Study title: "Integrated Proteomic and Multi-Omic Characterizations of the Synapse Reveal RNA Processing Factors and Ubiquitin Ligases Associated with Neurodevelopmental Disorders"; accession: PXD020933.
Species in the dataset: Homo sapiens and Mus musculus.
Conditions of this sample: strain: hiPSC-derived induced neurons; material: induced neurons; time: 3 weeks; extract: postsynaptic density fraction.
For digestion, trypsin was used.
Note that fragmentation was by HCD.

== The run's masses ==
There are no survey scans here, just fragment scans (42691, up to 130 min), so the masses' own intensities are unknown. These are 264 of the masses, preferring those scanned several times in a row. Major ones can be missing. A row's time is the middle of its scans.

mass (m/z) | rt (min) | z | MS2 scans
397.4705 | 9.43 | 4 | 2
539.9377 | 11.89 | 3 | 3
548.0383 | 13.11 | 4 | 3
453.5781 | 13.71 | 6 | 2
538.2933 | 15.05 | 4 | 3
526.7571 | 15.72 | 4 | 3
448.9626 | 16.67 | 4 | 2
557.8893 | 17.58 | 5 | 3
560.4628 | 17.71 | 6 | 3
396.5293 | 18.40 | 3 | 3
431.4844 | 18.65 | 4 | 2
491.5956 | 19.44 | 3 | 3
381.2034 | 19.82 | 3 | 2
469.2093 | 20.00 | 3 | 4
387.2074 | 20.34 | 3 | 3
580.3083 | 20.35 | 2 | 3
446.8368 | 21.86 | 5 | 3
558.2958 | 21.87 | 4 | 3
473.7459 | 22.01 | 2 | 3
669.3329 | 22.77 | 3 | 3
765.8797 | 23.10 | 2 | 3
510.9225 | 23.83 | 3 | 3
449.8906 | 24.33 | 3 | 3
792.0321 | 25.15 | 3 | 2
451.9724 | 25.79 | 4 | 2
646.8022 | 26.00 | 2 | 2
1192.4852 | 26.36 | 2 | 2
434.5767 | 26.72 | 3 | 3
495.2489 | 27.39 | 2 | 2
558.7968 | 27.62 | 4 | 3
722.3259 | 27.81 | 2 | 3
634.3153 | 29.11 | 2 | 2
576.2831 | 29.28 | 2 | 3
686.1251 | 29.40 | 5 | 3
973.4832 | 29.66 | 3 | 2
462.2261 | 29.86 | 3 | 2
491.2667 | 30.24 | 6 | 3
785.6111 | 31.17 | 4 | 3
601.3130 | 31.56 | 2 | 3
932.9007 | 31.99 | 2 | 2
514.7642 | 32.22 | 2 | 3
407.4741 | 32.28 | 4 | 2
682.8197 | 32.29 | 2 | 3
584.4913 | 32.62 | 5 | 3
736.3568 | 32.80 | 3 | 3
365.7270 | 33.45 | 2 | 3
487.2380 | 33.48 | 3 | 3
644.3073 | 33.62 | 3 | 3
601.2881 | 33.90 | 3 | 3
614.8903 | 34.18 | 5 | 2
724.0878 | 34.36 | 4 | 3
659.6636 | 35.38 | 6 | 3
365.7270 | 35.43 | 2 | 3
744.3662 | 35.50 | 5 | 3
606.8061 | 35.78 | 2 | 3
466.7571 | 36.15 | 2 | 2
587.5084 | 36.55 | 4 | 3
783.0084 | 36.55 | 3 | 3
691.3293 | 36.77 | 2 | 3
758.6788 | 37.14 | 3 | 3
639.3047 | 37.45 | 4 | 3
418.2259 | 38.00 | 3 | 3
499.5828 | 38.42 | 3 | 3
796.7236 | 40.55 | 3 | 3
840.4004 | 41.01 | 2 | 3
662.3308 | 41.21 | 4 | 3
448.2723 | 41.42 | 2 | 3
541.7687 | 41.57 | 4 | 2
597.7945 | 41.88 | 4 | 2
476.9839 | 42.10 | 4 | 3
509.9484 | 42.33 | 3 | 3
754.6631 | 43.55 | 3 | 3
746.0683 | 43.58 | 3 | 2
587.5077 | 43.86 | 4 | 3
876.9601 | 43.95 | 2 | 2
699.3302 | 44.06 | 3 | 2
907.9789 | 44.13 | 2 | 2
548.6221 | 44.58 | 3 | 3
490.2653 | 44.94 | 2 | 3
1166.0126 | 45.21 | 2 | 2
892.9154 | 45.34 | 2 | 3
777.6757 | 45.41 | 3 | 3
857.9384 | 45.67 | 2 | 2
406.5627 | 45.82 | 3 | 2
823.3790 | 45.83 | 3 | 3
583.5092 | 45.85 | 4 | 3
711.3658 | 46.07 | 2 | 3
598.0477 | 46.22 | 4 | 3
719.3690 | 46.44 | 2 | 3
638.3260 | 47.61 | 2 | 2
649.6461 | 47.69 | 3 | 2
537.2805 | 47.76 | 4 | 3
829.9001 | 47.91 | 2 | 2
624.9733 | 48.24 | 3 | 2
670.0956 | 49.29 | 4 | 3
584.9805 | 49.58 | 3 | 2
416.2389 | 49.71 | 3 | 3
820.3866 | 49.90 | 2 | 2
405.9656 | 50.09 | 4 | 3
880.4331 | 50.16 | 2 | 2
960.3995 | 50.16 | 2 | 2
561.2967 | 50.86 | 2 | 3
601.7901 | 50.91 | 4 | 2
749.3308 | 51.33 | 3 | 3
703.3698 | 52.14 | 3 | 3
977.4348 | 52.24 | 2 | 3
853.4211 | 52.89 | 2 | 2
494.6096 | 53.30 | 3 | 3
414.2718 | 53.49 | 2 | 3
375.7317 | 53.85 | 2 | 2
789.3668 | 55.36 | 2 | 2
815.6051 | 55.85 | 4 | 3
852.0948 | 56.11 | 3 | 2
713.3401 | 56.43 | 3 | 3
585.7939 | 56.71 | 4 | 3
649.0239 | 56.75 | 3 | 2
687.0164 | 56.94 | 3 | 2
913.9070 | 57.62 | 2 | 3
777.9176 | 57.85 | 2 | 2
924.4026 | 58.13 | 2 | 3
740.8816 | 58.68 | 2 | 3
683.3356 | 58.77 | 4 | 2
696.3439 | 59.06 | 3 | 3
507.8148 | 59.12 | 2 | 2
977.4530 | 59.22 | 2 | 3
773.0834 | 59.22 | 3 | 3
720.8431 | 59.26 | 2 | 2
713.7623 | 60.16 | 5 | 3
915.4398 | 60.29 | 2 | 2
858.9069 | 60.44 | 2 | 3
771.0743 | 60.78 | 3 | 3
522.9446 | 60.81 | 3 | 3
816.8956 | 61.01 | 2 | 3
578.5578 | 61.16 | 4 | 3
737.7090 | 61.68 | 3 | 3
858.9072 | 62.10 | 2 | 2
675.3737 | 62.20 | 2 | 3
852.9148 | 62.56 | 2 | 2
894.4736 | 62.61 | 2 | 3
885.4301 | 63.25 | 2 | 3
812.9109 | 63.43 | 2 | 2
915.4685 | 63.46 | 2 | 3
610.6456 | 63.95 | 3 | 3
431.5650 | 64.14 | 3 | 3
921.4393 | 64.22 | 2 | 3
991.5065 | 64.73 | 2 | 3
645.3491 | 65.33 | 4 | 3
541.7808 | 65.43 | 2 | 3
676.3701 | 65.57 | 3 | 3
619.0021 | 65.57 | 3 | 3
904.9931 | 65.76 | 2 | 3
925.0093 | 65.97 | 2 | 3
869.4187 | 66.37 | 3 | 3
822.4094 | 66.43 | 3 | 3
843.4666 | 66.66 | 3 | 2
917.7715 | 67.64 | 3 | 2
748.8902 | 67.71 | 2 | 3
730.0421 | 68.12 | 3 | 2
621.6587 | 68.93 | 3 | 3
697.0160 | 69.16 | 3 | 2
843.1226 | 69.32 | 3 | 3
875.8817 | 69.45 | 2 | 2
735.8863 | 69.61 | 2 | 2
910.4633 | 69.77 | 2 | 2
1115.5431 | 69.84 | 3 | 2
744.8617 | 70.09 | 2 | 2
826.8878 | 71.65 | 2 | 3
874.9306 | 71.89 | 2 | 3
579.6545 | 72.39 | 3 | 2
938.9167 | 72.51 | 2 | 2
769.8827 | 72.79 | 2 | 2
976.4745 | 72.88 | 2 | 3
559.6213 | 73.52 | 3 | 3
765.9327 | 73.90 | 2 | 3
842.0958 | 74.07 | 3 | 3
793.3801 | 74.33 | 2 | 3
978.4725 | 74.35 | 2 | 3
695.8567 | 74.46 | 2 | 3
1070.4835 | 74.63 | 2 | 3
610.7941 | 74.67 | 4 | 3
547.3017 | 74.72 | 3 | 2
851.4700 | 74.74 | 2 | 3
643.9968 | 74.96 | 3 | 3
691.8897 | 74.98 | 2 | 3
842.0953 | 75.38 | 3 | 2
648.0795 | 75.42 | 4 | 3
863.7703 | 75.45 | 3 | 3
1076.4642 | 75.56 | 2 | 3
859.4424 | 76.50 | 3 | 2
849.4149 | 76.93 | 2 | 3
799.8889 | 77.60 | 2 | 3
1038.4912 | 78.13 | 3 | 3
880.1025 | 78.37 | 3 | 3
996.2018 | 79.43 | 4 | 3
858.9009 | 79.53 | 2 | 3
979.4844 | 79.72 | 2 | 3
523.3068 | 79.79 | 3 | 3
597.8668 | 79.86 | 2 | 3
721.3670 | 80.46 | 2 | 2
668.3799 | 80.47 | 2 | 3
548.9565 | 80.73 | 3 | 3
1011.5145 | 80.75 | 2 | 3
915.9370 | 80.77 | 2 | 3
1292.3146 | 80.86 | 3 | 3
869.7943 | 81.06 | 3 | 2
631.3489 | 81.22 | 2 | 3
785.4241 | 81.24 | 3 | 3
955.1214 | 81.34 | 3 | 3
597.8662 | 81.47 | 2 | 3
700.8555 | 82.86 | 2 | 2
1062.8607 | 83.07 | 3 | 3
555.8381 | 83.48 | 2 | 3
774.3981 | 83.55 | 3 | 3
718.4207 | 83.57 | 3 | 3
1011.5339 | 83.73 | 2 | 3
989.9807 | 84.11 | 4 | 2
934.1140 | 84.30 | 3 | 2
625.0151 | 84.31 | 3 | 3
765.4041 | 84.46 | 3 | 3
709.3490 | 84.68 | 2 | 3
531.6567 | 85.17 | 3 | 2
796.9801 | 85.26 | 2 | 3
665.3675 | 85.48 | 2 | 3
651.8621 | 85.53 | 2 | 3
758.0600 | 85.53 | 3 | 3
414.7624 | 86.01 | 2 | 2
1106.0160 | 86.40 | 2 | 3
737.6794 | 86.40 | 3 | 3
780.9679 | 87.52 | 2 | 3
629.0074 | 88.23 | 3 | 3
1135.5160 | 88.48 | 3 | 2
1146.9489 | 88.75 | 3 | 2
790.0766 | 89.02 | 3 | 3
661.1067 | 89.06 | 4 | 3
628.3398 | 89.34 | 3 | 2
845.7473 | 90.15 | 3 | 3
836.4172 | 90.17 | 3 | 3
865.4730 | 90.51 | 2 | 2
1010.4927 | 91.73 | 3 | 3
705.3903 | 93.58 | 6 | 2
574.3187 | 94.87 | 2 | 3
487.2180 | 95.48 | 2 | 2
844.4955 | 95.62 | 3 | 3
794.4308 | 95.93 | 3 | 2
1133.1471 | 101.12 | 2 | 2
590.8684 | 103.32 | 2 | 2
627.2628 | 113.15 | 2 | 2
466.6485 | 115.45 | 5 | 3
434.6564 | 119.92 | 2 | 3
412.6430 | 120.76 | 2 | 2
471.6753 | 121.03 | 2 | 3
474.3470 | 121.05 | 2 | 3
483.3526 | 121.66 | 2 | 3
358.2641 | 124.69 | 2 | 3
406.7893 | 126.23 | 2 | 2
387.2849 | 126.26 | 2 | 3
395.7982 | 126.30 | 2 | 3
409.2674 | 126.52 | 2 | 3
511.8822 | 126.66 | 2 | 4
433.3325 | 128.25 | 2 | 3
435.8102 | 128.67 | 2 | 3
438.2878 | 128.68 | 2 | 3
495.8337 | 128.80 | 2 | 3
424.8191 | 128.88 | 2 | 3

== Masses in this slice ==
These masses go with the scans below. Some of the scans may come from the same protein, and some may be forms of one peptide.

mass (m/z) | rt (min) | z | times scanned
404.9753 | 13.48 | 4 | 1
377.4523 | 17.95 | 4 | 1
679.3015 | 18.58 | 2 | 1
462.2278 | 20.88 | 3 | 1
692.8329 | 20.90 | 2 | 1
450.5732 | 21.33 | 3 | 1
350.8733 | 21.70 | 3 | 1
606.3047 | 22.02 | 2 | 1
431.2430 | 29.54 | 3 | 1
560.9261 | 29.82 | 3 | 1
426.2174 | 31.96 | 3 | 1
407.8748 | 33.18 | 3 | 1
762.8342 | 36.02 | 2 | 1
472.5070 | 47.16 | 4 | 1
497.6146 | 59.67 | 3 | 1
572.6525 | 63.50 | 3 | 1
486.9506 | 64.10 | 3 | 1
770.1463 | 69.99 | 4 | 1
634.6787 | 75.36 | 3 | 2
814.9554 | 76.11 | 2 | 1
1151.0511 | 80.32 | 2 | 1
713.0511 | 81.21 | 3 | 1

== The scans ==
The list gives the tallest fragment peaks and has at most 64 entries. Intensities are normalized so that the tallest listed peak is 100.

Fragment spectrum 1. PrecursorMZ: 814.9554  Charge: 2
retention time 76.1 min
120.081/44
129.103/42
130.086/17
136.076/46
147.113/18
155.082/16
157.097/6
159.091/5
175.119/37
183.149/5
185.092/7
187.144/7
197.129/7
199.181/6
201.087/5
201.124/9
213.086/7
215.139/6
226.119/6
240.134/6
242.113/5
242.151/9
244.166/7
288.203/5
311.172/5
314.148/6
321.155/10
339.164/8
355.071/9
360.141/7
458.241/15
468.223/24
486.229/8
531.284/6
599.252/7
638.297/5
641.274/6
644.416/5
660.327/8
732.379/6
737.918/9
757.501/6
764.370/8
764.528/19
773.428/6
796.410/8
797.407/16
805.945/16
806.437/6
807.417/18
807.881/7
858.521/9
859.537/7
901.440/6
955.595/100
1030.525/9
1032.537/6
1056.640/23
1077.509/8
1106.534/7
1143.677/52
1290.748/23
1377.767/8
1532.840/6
Marked peaks:
m/z 120.081: imm. F
m/z 155.082: b2
m/z 157.097: internal PS-CO
m/z 175.119: y1
m/z 185.092: internal PS
m/z 187.144: internal TL-CO
m/z 197.129: internal TL-H2O
m/z 215.139: internal TL
m/z 242.113: internal GPS
m/z 288.203: y2
m/z 311.172: a4
m/z 321.155: b4-H2O
m/z 339.164: b4
m/z 458.241: a5
m/z 468.223: b5-H2O
m/z 486.229: b5
m/z 644.416: y6
m/z 737.918: y14^2
m/z 757.501: y7
m/z 805.945: precursor-H2O^2
m/z 806.437: precursor-NH3^2
m/z 955.595: y9
m/z 1056.640: y10
m/z 1143.677: y11
m/z 1290.748: y12
m/z 1377.767: y13
Sequence: PGPSFSTPTLALATLR
Conf.: 99%
From: Protocadherin-16 (DCHS1, Q96JQ0)

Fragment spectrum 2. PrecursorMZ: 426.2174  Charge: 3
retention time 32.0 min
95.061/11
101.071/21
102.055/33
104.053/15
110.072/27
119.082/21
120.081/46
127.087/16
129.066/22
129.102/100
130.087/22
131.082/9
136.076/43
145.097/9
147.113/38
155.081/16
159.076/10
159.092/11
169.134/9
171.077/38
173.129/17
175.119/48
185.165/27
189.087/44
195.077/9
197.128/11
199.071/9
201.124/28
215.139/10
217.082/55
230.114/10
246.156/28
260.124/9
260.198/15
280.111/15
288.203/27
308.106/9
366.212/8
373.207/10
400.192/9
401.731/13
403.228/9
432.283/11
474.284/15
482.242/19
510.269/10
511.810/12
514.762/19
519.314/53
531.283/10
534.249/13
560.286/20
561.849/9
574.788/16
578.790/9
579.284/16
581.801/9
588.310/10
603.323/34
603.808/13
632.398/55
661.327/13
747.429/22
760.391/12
Marked peaks:
m/z 101.071: imm. Q
m/z 102.055: imm. E
m/z 159.092: imm. W
m/z 175.119: y1
m/z 230.114: b2
m/z 288.203: y2
m/z 366.212: y5^2
m/z 401.731: y6^2
m/z 474.284: y3
m/z 514.762: y8-H2O^2
m/z 578.790: y9-H2O^2
m/z 579.284: y9-NH3^2
m/z 603.323: y4
Sequence: TQEDAKEWLR as its M+1 isotope
Conf.: 99%
From: Neuron navigator 2 (NAV2, Q8IVL1)

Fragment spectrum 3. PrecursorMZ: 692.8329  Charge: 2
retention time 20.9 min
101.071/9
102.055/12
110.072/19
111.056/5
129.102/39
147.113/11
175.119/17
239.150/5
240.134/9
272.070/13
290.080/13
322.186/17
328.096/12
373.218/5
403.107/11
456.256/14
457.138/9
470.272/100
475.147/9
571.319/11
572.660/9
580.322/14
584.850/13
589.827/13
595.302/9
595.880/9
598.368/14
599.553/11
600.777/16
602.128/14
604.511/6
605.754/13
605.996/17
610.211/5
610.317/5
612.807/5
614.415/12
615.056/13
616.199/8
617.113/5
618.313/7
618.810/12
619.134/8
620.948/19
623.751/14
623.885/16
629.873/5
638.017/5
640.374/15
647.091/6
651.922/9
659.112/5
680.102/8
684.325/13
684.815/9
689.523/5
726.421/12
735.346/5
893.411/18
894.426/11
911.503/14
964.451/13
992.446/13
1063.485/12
Marked peaks:
m/z 101.071: imm. Q
m/z 102.055: imm. E
m/z 110.072: imm. H
m/z 175.119: y1
m/z 322.186: b3
m/z 600.777: y10^2
m/z 684.325: precursor-NH3^2
m/z 992.446: y8
m/z 1063.485: y9
Sequence: LAHALDC[Carbamidomethyl]ETQAR
Conf.: 90%
From: Protocadherin-16 (DCHS1, Q96JQ0)

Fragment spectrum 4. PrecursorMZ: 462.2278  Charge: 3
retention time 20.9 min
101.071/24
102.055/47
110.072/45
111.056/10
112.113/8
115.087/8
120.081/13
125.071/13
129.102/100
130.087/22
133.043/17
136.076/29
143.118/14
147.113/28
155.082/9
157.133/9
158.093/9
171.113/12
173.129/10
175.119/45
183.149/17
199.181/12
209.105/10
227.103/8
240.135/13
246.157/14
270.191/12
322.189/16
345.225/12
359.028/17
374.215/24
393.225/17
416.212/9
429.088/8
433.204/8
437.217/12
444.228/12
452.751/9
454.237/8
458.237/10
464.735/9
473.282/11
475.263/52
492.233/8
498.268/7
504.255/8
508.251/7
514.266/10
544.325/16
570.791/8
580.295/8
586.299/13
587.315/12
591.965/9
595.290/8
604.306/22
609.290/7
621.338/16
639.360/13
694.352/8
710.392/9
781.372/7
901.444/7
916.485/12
Marked peaks:
m/z 101.071: imm. Q
m/z 102.055: imm. E
m/z 110.072: imm. H
m/z 133.043: imm. C(cam)
m/z 157.133: a2
m/z 158.093: y1-NH3
m/z 175.119: y1
m/z 246.157: y2
m/z 322.189: b3
m/z 374.215: y3
m/z 393.225: b4
m/z 437.217: internal HALD
m/z 458.237: y4-NH3
m/z 475.263: y4
m/z 586.299: y5-H2O
m/z 604.306: y5
m/z 621.338: b6
m/z 781.372: b7
Sequence: LAHALDC[Carbamidomethyl]ETQAR
Conf.: 99%
From: Protocadherin-16 (DCHS1, Q96JQ0)

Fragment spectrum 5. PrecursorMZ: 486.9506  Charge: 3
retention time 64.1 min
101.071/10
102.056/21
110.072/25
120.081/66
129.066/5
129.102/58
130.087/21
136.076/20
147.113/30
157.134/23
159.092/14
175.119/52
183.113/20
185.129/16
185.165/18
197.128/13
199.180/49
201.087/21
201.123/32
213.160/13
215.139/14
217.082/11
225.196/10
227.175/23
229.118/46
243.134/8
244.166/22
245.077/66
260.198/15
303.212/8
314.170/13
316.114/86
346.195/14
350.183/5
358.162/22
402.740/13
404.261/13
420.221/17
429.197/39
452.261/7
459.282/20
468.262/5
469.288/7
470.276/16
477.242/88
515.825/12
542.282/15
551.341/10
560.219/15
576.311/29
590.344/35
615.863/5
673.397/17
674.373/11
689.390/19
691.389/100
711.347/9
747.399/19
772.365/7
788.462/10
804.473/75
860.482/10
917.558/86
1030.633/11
Marked peaks:
m/z 102.056: imm. E
m/z 159.092: imm. W
m/z 175.119: y1
m/z 201.123: a2
m/z 229.118: b2
m/z 303.212: y2
m/z 314.170: internal EAI
m/z 316.114: internal DEA
m/z 346.195: y5^2
m/z 358.162: b3
m/z 402.740: y6^2
m/z 404.261: y3
m/z 429.197: b4
m/z 459.282: y7^2
m/z 515.825: y8^2
m/z 542.282: b5
m/z 551.341: y9^2
m/z 590.344: y4
m/z 615.863: y10^2
m/z 691.389: y5
m/z 804.473: y6
m/z 917.558: y7
m/z 1030.633: y8
Sequence: IDEAILITWTKR
Conf.: 99%
From: Hexokinase-1 (HK1, P19367)

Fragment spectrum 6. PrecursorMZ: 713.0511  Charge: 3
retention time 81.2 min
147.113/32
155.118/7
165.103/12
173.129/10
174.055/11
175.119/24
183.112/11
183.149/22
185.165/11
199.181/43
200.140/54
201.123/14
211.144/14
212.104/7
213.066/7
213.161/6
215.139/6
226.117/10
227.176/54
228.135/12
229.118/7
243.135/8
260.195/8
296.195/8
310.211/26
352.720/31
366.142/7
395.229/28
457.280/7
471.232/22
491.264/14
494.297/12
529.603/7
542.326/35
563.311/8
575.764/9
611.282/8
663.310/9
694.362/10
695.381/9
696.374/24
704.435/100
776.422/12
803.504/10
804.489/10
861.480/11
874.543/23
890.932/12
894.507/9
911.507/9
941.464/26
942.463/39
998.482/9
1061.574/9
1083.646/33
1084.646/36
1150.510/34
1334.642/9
Marked peaks:
m/z 147.113: y1
m/z 310.211: internal VPL
m/z 352.720: y6^2
m/z 366.142: b2
m/z 395.229: y3
m/z 457.280: internal PLVF
m/z 494.297: y4
m/z 575.764: b9^2
m/z 704.435: y6
m/z 803.504: y7
m/z 874.543: y8
m/z 1084.646: y10-H2O
m/z 1150.510: b9
m/z 1334.642: b11
Sequence: FW[Dioxidation]NQLDKADIAVPLVFTK
Conf.: 40%
From: Microtubule-associated protein 6 (MAP6, Q96JE9), if the peptide is right

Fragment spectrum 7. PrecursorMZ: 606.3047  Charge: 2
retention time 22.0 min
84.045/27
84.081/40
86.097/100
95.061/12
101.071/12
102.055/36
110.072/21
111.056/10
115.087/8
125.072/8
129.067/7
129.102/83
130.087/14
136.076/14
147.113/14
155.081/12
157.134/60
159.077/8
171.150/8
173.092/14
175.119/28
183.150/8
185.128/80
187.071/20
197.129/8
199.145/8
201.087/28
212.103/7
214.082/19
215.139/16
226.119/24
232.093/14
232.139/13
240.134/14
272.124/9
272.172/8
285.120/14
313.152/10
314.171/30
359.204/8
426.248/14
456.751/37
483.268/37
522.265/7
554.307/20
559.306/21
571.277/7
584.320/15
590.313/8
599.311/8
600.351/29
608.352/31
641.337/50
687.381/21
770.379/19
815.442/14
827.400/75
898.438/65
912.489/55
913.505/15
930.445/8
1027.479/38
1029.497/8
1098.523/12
Marked peaks:
m/z 84.045: imm. E-H2O
m/z 86.097: imm. L/I
m/z 101.071: internal AG-CO
m/z 102.055: imm. E
m/z 129.067: internal AG
m/z 155.081: internal GP
m/z 157.134: a2
m/z 159.077: internal SA
m/z 173.092: internal AE-CO
m/z 175.119: y1
m/z 185.128: b2
m/z 187.071: internal GE
m/z 201.087: internal AE
m/z 212.103: internal GPG
m/z 226.119: internal AGP
m/z 272.124: internal AEA
m/z 272.172: y2
m/z 313.152: internal SAGP
m/z 314.171: b3
m/z 426.248: y4
m/z 483.268: y5
m/z 554.307: y6
m/z 571.277: b6
m/z 641.337: y7
m/z 770.379: y8
m/z 827.400: y9
m/z 898.438: y10
m/z 1027.479: y11
m/z 1098.523: y12
Sequence: LAEAGESAGPGPR
Conf.: 99%
From: Protocadherin-16 (DCHS1, Q96JQ0)

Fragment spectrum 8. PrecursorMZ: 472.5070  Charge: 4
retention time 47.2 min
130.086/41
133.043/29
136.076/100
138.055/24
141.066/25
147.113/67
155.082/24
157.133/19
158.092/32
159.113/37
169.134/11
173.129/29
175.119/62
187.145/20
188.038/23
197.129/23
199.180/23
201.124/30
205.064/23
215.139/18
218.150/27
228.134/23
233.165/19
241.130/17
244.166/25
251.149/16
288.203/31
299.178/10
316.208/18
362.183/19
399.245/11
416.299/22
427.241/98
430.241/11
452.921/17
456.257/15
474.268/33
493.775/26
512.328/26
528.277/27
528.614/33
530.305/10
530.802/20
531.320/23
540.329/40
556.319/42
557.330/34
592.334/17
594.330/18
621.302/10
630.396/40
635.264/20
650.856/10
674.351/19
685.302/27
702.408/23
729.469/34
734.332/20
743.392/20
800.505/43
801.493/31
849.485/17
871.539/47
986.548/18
Marked peaks:
m/z 133.043: imm. C(cam)
m/z 158.092: y1-NH3
m/z 175.119: y1
m/z 288.203: y2
m/z 299.178: b3
m/z 399.245: a4
m/z 416.299: y3
m/z 427.241: b4
m/z 512.328: a5
m/z 530.305: y10^2
m/z 531.320: y4
m/z 540.329: b5
m/z 594.330: y12^2
m/z 630.396: y5
m/z 674.351: y13^2
m/z 729.469: y6
m/z 800.505: y7
m/z 871.539: y8
Sequence: RAAQLC[Carbamidomethyl]GAGMAAVVDKIR
Conf.: 99%
From: Hexokinase-1 (HK1, P19367) (or a close relative)

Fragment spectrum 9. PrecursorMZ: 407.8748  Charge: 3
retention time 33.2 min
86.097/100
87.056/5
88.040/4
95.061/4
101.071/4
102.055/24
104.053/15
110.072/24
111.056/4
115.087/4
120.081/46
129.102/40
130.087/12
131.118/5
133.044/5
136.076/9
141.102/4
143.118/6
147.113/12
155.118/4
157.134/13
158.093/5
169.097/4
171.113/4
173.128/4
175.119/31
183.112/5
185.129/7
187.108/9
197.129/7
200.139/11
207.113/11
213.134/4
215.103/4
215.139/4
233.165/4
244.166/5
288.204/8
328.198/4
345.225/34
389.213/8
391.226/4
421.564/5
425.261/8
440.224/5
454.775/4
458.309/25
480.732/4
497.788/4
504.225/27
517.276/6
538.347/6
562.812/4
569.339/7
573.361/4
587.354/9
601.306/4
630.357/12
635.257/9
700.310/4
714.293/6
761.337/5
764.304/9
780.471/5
Marked peaks:
m/z 86.097: imm. L/I
m/z 102.055: imm. E
m/z 104.053: imm. M
m/z 143.118: internal LG-CO
m/z 158.093: y1-NH3
m/z 171.113: internal LG
m/z 175.119: y1
m/z 288.204: y2
m/z 328.198: y3-NH3
m/z 345.225: y3
m/z 440.224: b4-CH4SO
m/z 458.309: y4
m/z 504.225: b4
m/z 569.339: y5-H2O
m/z 587.354: y5
m/z 635.257: b5
m/z 700.310: b6-CH4SO
m/z 764.304: b6
Sequence: M[Oxidation]RAEMELGLR
Conf.: 98%
From: Hexokinase-1 (HK1, P19367)

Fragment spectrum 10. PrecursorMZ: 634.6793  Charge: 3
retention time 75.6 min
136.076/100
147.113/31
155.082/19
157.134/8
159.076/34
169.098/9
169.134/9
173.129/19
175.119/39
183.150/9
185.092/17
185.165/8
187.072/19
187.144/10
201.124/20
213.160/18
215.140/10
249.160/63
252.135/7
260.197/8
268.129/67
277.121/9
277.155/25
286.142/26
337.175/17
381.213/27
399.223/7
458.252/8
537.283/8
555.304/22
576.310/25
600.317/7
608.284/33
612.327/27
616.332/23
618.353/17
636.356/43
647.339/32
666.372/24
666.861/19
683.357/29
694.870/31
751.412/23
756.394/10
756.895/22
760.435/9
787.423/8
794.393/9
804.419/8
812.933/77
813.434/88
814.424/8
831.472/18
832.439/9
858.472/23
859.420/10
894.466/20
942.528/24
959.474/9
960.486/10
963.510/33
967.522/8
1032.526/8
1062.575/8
Marked peaks:
m/z 136.076: imm. Y
m/z 175.119: y1
m/z 249.160: a2
m/z 252.135: internal GPP
m/z 277.155: b2
m/z 458.252: y3
m/z 555.304: y4
m/z 612.327: y5
m/z 683.357: y6
m/z 756.394: y13^2
m/z 756.895: y13^2 13C
m/z 794.393: y7-H2O
m/z 804.419: y14-NH3^2
m/z 812.933: y14^2
m/z 813.434: y14^2 13C
m/z 894.466: y15^2
m/z 959.474: y8
m/z 960.486: y8 13C
Sequence: LYLARPLDFEAGPPWR as its M+1 isotope
Conf.: 99%
From: Protocadherin-16 (DCHS1, Q96JQ0)

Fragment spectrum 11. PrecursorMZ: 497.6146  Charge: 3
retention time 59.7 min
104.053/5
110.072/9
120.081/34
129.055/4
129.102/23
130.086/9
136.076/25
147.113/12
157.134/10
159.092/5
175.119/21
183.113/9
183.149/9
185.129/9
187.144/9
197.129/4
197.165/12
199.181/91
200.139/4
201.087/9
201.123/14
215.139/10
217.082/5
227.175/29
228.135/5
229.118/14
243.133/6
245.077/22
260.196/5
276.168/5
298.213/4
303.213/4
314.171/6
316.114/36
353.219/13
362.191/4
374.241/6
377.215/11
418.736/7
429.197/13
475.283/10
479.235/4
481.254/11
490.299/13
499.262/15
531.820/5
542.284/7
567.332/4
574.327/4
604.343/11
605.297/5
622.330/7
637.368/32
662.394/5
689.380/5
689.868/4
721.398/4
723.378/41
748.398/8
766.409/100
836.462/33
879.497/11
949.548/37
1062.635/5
Against scan 5, this peptide measures about 31.99 Da heavier. The peaks in common include scan 5's b2, b4, b5, y1 and y2. Shifted by that mass, divided by the ion's charge: that scan's y4 to 622.330, y5 to 723.378, y5^2 to 362.191, y6 to 836.462, y6^2 to 418.736.
Marked peaks:
m/z 159.092: imm. W
m/z 175.119: y1
m/z 201.123: a2
m/z 229.118: b2
m/z 298.213: internal AIL
m/z 303.213: y2
m/z 314.171: internal EAI
m/z 316.114: internal DEA
m/z 362.191: y5^2
m/z 418.736: y6^2
m/z 429.197: b4
m/z 475.283: y7^2
m/z 531.820: y8^2
m/z 542.284: b5
m/z 567.332: y9^2
m/z 605.297: y4-NH3
m/z 622.330: y4
m/z 689.380: y11^2
m/z 723.378: y5
m/z 836.462: y6
m/z 949.548: y7
m/z 1062.635: y8
Sequence: IDEAILITW[Dioxidation]TKR
Conf.: 90%
From: Hexokinase-1 (HK1, P19367)

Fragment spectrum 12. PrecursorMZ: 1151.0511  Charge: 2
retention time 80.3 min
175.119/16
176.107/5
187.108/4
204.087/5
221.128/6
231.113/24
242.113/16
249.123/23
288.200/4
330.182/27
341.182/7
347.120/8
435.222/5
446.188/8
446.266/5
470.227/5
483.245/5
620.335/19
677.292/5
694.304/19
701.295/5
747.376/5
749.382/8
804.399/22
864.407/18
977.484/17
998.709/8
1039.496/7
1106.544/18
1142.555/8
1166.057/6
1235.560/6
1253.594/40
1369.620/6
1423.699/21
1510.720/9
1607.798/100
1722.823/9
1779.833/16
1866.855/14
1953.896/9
Marked peaks:
m/z 175.119: y1
m/z 187.108: internal VS
m/z 221.128: a2
m/z 231.113: b2-H2O
m/z 242.113: internal PSG
m/z 249.123: b2
m/z 288.200: y2
m/z 330.182: b3-H2O
m/z 347.120: internal SSGD
m/z 435.222: b4
m/z 446.266: y4
m/z 620.335: y6
m/z 694.304: b7
m/z 749.382: y7
m/z 804.399: y15^2
m/z 864.407: y8
m/z 977.484: y9
m/z 1106.544: y10
m/z 1142.555: precursor-NH3^2
m/z 1253.594: y11
m/z 1423.699: y13
m/z 1510.720: y14
m/z 1607.798: y15
m/z 1722.823: y16
m/z 1779.833: y17
m/z 1866.855: y18
m/z 1953.896: y19
Sequence: FTVSSGDPSGLFELDESSGTLR
Conf.: 99%
From: Protocadherin-16 (DCHS1, Q96JQ0)

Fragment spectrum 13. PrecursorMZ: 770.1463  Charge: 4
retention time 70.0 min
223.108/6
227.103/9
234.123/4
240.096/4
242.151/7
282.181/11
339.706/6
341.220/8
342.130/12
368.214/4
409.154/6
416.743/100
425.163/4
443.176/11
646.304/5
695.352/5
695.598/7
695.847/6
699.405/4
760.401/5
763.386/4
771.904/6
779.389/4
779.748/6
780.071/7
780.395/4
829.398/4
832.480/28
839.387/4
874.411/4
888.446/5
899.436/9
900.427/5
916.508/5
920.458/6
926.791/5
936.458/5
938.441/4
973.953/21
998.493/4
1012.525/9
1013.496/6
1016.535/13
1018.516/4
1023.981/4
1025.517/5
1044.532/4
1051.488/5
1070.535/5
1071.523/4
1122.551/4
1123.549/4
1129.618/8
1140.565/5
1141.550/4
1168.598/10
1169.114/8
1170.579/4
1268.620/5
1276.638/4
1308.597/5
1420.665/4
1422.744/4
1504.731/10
Marked peaks:
m/z 282.181: b3-H2O
m/z 339.706: y6^2
m/z 342.130: internal PED
m/z 368.214: y7^2
m/z 416.743: y8^2
m/z 443.176: internal PEDT
m/z 779.389: y23^3
m/z 832.480: y8
m/z 920.458: b9-H2O
m/z 926.791: y27^3
m/z 1070.535: y21^2
m/z 1123.549: b22^2
m/z 1168.598: y23^2
m/z 1276.638: y25^2
m/z 1420.665: y14
Sequence: VTVPEDTPVGAELLHVEASDADPGPHGLVR
Conf.: 90%
From: Protocadherin-16 (DCHS1, Q96JQ0)

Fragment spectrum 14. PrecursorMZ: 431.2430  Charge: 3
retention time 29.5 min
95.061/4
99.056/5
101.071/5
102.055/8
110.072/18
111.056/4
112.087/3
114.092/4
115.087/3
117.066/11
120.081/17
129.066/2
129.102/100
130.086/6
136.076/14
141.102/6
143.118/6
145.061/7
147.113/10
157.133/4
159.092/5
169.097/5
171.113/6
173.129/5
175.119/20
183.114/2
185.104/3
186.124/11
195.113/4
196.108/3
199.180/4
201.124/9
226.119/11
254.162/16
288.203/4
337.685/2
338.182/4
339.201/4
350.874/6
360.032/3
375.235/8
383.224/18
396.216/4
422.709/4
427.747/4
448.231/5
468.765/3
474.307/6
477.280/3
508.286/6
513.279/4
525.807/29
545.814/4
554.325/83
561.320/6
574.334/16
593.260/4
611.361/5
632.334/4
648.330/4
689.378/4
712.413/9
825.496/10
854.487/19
Marked peaks:
m/z 101.071: imm. Q
m/z 110.072: imm. H
m/z 112.087: imm. R-NH3
m/z 117.066: a2
m/z 145.061: b2
m/z 175.119: y1
m/z 338.182: internal THV
m/z 339.201: internal PQL
m/z 350.874: y9^3
m/z 375.235: y3
m/z 383.224: y10^3
m/z 468.765: y8-NH3^2
m/z 474.307: y4
m/z 477.280: y8^2
m/z 525.807: y9^2
m/z 574.334: y10^2
m/z 611.361: y5
m/z 712.413: y6
m/z 825.496: y7
Sequence: GSPPQLTHVTVR
Conf.: 99%
From: Protocadherin-16 (DCHS1, Q96JQ0)

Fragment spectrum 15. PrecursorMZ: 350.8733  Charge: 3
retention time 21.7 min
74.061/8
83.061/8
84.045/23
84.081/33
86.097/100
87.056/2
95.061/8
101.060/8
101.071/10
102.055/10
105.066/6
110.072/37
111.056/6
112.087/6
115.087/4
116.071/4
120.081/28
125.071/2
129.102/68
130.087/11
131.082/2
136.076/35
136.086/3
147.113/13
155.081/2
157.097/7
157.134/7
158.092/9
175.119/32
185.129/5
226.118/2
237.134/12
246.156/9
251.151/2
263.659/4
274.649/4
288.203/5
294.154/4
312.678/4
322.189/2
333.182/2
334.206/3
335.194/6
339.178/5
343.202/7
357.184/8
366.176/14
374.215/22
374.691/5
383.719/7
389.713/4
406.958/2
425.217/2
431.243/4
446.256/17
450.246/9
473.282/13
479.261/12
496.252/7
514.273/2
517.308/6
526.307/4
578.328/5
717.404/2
Marked peaks:
m/z 84.045: imm. E-H2O
m/z 86.097: imm. L/I
m/z 101.071: imm. Q
m/z 102.055: imm. E
m/z 110.072: imm. H
m/z 112.087: imm. R-NH3
m/z 158.092: y1-NH3
m/z 175.119: y1
m/z 237.134: b2
m/z 246.156: y2
m/z 357.184: y3-NH3
m/z 366.176: b3
m/z 374.215: y3
m/z 473.282: y4
m/z 479.261: b4
m/z 578.328: b5
Sequence: VHELVVQAR
Conf.: 99%
From: Protocadherin-16 (DCHS1, Q96JQ0)

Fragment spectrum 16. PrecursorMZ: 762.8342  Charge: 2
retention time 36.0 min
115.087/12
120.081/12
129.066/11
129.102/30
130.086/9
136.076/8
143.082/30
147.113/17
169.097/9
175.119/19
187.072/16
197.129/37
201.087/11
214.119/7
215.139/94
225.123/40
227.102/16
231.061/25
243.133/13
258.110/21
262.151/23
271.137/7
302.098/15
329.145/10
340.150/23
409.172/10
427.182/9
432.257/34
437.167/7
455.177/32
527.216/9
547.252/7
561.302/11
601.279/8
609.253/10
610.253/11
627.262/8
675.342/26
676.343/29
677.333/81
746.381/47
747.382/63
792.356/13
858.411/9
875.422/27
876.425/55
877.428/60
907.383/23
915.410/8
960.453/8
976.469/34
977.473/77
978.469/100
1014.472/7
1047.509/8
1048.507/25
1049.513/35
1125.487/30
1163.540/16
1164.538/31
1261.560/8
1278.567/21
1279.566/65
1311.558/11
Marked peaks:
m/z 115.087: a2
m/z 120.081: imm. F
m/z 129.102: y1-H2O
m/z 130.086: y1-NH3
m/z 143.082: b2
m/z 147.113: y1
m/z 214.119: b3
m/z 271.137: b4
m/z 547.252: b6
m/z 677.333: y6
m/z 792.356: y7
m/z 907.383: y8
m/z 1125.487: y10
m/z 1311.558: y12
Sequence: AAAGEFADDPC[Carbamidomethyl]SSVK
Conf.: 99%
From: Catenin alpha-1 (CTNNA1, P35221)

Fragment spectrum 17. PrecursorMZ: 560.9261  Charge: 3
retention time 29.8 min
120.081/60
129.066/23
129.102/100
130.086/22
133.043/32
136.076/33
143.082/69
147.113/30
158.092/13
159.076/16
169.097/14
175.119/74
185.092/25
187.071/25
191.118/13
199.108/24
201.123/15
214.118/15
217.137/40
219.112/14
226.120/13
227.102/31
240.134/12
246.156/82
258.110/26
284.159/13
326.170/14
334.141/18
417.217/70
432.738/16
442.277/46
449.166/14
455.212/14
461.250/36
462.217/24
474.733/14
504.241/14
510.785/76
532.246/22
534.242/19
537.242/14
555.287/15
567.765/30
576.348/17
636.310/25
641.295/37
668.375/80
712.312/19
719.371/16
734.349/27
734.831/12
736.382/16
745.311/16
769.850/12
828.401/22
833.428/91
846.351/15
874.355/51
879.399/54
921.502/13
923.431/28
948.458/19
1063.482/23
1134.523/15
Relative to scan 16, the neutral mass is about 156.10 Da heavier. Recurring here: scan 16's b2 and b3. Moved by the same mass: scan 16's y6 to 833.428 (y7 here), y7 to 948.458 (y8 here), y8 to 1063.482 (y9 here).
Marked peaks:
m/z 120.081: imm. F
m/z 133.043: imm. C(cam)
m/z 143.082: b2
m/z 158.092: y1-NH3
m/z 175.119: y1
m/z 214.118: b3
m/z 258.110: internal AGE
m/z 334.141: internal GEF
m/z 417.217: y7^2
m/z 449.166: internal FADD
m/z 474.733: y8^2
m/z 532.246: y9^2
m/z 567.765: y10^2
m/z 576.348: y5
m/z 641.295: y11^2
m/z 736.382: y6
m/z 745.311: b15-NH3^2
m/z 769.850: y14^2
m/z 833.428: y7
m/z 948.458: y8
m/z 1063.482: y9
m/z 1134.523: y10
Sequence: AAAGEFADDPC[Carbamidomethyl]SSVKR
Conf.: 99%
From: Catenin alpha-1 (CTNNA1, P35221)

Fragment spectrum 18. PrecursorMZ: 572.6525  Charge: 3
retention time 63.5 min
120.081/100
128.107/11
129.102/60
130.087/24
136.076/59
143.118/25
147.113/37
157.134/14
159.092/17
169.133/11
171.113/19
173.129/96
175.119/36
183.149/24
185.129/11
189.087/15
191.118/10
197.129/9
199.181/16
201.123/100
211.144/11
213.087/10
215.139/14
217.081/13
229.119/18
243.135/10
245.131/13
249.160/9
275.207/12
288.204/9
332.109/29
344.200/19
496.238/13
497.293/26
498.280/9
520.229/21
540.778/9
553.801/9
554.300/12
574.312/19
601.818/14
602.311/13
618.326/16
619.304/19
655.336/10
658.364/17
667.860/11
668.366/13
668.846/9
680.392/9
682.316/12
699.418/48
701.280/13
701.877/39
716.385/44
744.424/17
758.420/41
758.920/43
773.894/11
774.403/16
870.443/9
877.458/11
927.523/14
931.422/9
Marked peaks:
m/z 159.092: imm. W
m/z 173.129: a2
m/z 175.119: y1
m/z 201.123: b2
m/z 601.818: y10^2
m/z 658.364: y11^2
m/z 701.877: y12^2
m/z 758.420: y13^2
m/z 758.920: y13^2 13C
m/z 870.443: y7-H2O
Sequence: SILSLTGRPTPLSW[Dioxidation]R
Conf.: 35%
From: Neuron navigator 2 (NAV2, Q8IVL1), if the peptide is right

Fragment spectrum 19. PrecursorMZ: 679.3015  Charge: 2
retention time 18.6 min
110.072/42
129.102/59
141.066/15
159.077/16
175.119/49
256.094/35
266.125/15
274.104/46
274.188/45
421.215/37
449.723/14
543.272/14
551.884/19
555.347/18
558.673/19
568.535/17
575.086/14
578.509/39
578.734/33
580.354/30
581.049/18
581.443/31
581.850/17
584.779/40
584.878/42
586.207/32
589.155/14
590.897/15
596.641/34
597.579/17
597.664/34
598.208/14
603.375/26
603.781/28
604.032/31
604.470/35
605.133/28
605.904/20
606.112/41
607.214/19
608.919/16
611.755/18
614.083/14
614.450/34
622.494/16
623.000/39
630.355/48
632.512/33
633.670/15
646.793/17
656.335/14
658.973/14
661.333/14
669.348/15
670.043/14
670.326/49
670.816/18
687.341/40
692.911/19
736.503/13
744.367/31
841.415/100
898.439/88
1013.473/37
Marked peaks:
m/z 141.066: b2-H2O
m/z 159.077: b2
m/z 175.119: y1
m/z 256.094: b3-H2O
m/z 274.104: b3
m/z 274.188: y2
m/z 421.215: y8^2
m/z 449.723: y9^2
m/z 687.341: y6
m/z 744.367: y7
m/z 841.415: y8
m/z 898.439: y9
m/z 1013.473: y10
Sequence: ASDADGPGPNSDVR
Conf.: 99%
From: Protocadherin-16 (DCHS1, Q96JQ0)

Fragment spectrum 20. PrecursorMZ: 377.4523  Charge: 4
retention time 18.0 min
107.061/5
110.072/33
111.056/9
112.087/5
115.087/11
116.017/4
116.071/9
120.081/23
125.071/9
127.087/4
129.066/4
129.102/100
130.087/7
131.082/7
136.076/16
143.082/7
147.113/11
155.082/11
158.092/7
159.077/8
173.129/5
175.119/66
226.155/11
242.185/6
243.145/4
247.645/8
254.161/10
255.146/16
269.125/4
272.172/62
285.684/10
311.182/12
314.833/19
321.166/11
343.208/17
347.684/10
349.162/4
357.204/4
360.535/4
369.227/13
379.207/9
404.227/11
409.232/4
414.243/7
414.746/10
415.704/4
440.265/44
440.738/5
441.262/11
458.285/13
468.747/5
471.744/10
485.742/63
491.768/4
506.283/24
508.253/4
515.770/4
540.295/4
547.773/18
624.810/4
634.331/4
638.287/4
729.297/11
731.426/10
Marked peaks:
m/z 112.087: imm. R-NH3
m/z 158.092: y1-NH3
m/z 175.119: y1
m/z 242.185: b2
m/z 254.161: y2-H2O
m/z 255.146: y2-NH3
m/z 272.172: y2
m/z 343.208: y3
m/z 357.204: b6^2
m/z 440.265: y4
m/z 485.742: b8^2
Sequence: LKDEARPC[Carbamidomethyl]PPAPR
Conf.: 99%
From: Protocadherin-16 (DCHS1, Q96JQ0)

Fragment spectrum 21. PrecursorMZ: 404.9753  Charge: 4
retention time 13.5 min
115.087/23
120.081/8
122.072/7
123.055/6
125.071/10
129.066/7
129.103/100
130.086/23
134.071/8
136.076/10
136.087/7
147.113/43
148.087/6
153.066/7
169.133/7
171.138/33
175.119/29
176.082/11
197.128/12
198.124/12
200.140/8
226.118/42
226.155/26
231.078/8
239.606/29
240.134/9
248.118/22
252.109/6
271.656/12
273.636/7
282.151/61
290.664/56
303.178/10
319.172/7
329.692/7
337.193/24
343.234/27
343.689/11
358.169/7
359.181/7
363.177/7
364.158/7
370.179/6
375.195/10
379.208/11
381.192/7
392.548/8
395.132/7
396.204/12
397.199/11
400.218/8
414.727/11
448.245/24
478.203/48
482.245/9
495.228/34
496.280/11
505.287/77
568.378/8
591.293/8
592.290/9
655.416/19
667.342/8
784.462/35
Marked peaks:
m/z 129.103: y1-H2O
m/z 130.086: y1-NH3
m/z 147.113: y1
m/z 169.133: internal PV-CO
m/z 197.128: internal PV
m/z 226.118: b2-H2O
m/z 226.155: internal PK
m/z 239.606: b4-NH3^2
m/z 248.118: b4^2
m/z 252.109: internal HN
m/z 337.193: y9^3
m/z 343.234: y3
m/z 363.177: b3-H2O
m/z 364.158: b3-NH3
m/z 381.192: b3
m/z 448.245: y8-NH3^2
m/z 478.203: b4-NH3
m/z 495.228: b4
m/z 496.280: y9-H2O^2
m/z 505.287: y9^2
m/z 568.378: y5
m/z 591.293: b5-NH3
m/z 655.416: y6
m/z 667.342: internal PQESPK
m/z 784.462: y7
Sequence: KDHNIPQESPKPVK
Conf.: 99%
From: Isoform 2 of Myosin-10 (MYH10, P35580-2) (or a close relative)

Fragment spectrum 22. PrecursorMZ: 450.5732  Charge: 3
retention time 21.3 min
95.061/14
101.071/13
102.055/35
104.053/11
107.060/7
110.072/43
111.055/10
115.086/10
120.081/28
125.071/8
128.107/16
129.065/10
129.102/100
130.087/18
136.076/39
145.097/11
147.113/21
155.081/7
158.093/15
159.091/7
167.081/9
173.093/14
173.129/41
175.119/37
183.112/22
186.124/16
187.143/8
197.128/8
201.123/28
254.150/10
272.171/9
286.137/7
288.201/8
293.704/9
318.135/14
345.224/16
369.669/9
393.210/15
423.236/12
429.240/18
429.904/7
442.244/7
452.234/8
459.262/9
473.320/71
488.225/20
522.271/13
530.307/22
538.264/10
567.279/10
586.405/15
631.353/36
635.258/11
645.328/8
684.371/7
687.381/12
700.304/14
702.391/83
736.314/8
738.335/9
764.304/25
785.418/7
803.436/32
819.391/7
Relative to scan 9, the neutral mass is about 128.10 Da heavier. Recurring here: scan 9's b5 and b6. Moved by the same mass: that scan's y3 to 473.320 (y4 here), y4 to 586.405 (y5 here).
Marked peaks:
m/z 102.055: imm. E
m/z 104.053: imm. M
m/z 129.102: y1-H2O
m/z 130.087: y1-NH3
m/z 147.113: y1
m/z 293.704: y5^2
m/z 318.135: b5^2
m/z 423.236: y7-NH3^2
m/z 429.240: precursor-CH4SO^3
m/z 473.320: y4
m/z 488.225: b4
m/z 586.405: y5
m/z 635.258: b5
m/z 700.304: b6-CH4SO
m/z 736.314: a6
m/z 764.304: b6
Sequence: MRAEM[Oxidation]ELGLRK
Conf.: 98%
From: Hexokinase-1 (HK1, P19367)

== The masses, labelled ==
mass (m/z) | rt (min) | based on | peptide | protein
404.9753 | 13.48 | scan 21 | KDHNIPQESPKPVK | MYH10 (or a close relative)
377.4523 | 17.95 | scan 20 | LKDEARPC[Carbamidomethyl]PPAPR | DCHS1
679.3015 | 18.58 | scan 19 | ASDADGPGPNSDVR | DCHS1
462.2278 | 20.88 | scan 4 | LAHALDC[Carbamidomethyl]ETQAR | DCHS1
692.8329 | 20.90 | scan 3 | LAHALDC[Carbamidomethyl]ETQAR | DCHS1
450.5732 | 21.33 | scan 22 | MRAEM[Oxidation]ELGLRK | HK1
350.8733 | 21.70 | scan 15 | VHELVVQAR | DCHS1
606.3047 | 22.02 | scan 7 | LAEAGESAGPGPR | DCHS1
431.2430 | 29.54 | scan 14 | GSPPQLTHVTVR | DCHS1
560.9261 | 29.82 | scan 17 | AAAGEFADDPC[Carbamidomethyl]SSVKR | CTNNA1
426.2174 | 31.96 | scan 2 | TQEDAKEWLR as its M+1 isotope | NAV2
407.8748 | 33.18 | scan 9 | M[Oxidation]RAEMELGLR | HK1
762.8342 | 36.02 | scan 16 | AAAGEFADDPC[Carbamidomethyl]SSVK | CTNNA1
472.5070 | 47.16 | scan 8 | RAAQLC[Carbamidomethyl]GAGMAAVVDKIR | HK1 (or a close relative)
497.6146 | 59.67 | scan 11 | IDEAILITW[Dioxidation]TKR | HK1
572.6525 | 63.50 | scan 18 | SILSLTGRPTPLSW[Dioxidation]R (only a guess) | NAV2, if the peptide is right
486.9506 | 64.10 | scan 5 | IDEAILITWTKR | HK1
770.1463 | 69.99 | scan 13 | VTVPEDTPVGAELLHVEASDADPGPHGLVR | DCHS1
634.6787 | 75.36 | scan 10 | LYLARPLDFEAGPPWR as its M+1 isotope | DCHS1
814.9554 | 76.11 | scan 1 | PGPSFSTPTLALATLR | DCHS1
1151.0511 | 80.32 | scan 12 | FTVSSGDPSGLFELDESSGTLR | DCHS1
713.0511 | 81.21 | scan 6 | FW[Dioxidation]NQLDKADIAVPLVFTK (only a guess) | MAP6, if the peptide is right

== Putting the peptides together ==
- Scans 1, 3, 4, 7, 10, 12, 13, 14, 15, 19 and 20: 10 peptides of Protocadherin-16 (DCHS1, Q96JQ0). These scans cover residues 327-335, 1388-1403, 1460-1473, 1727-1738, 1972-1987, 2537-2549, 2609-2672 and 3186-3198 of its 3298 residues.
- Scans 5, 8, 9, 11 and 22: 4 peptides of Hexokinase-1 (HK1, P19367). These scans cover residues 163-174, 491-501 and 829-846 of its 917 residues. 1 of the peptides could also come from a close relative.
- Scans 16 and 17: 2 peptides of Catenin alpha-1 (CTNNA1, P35221). These scans cover residues 106-121 of its 906 residues.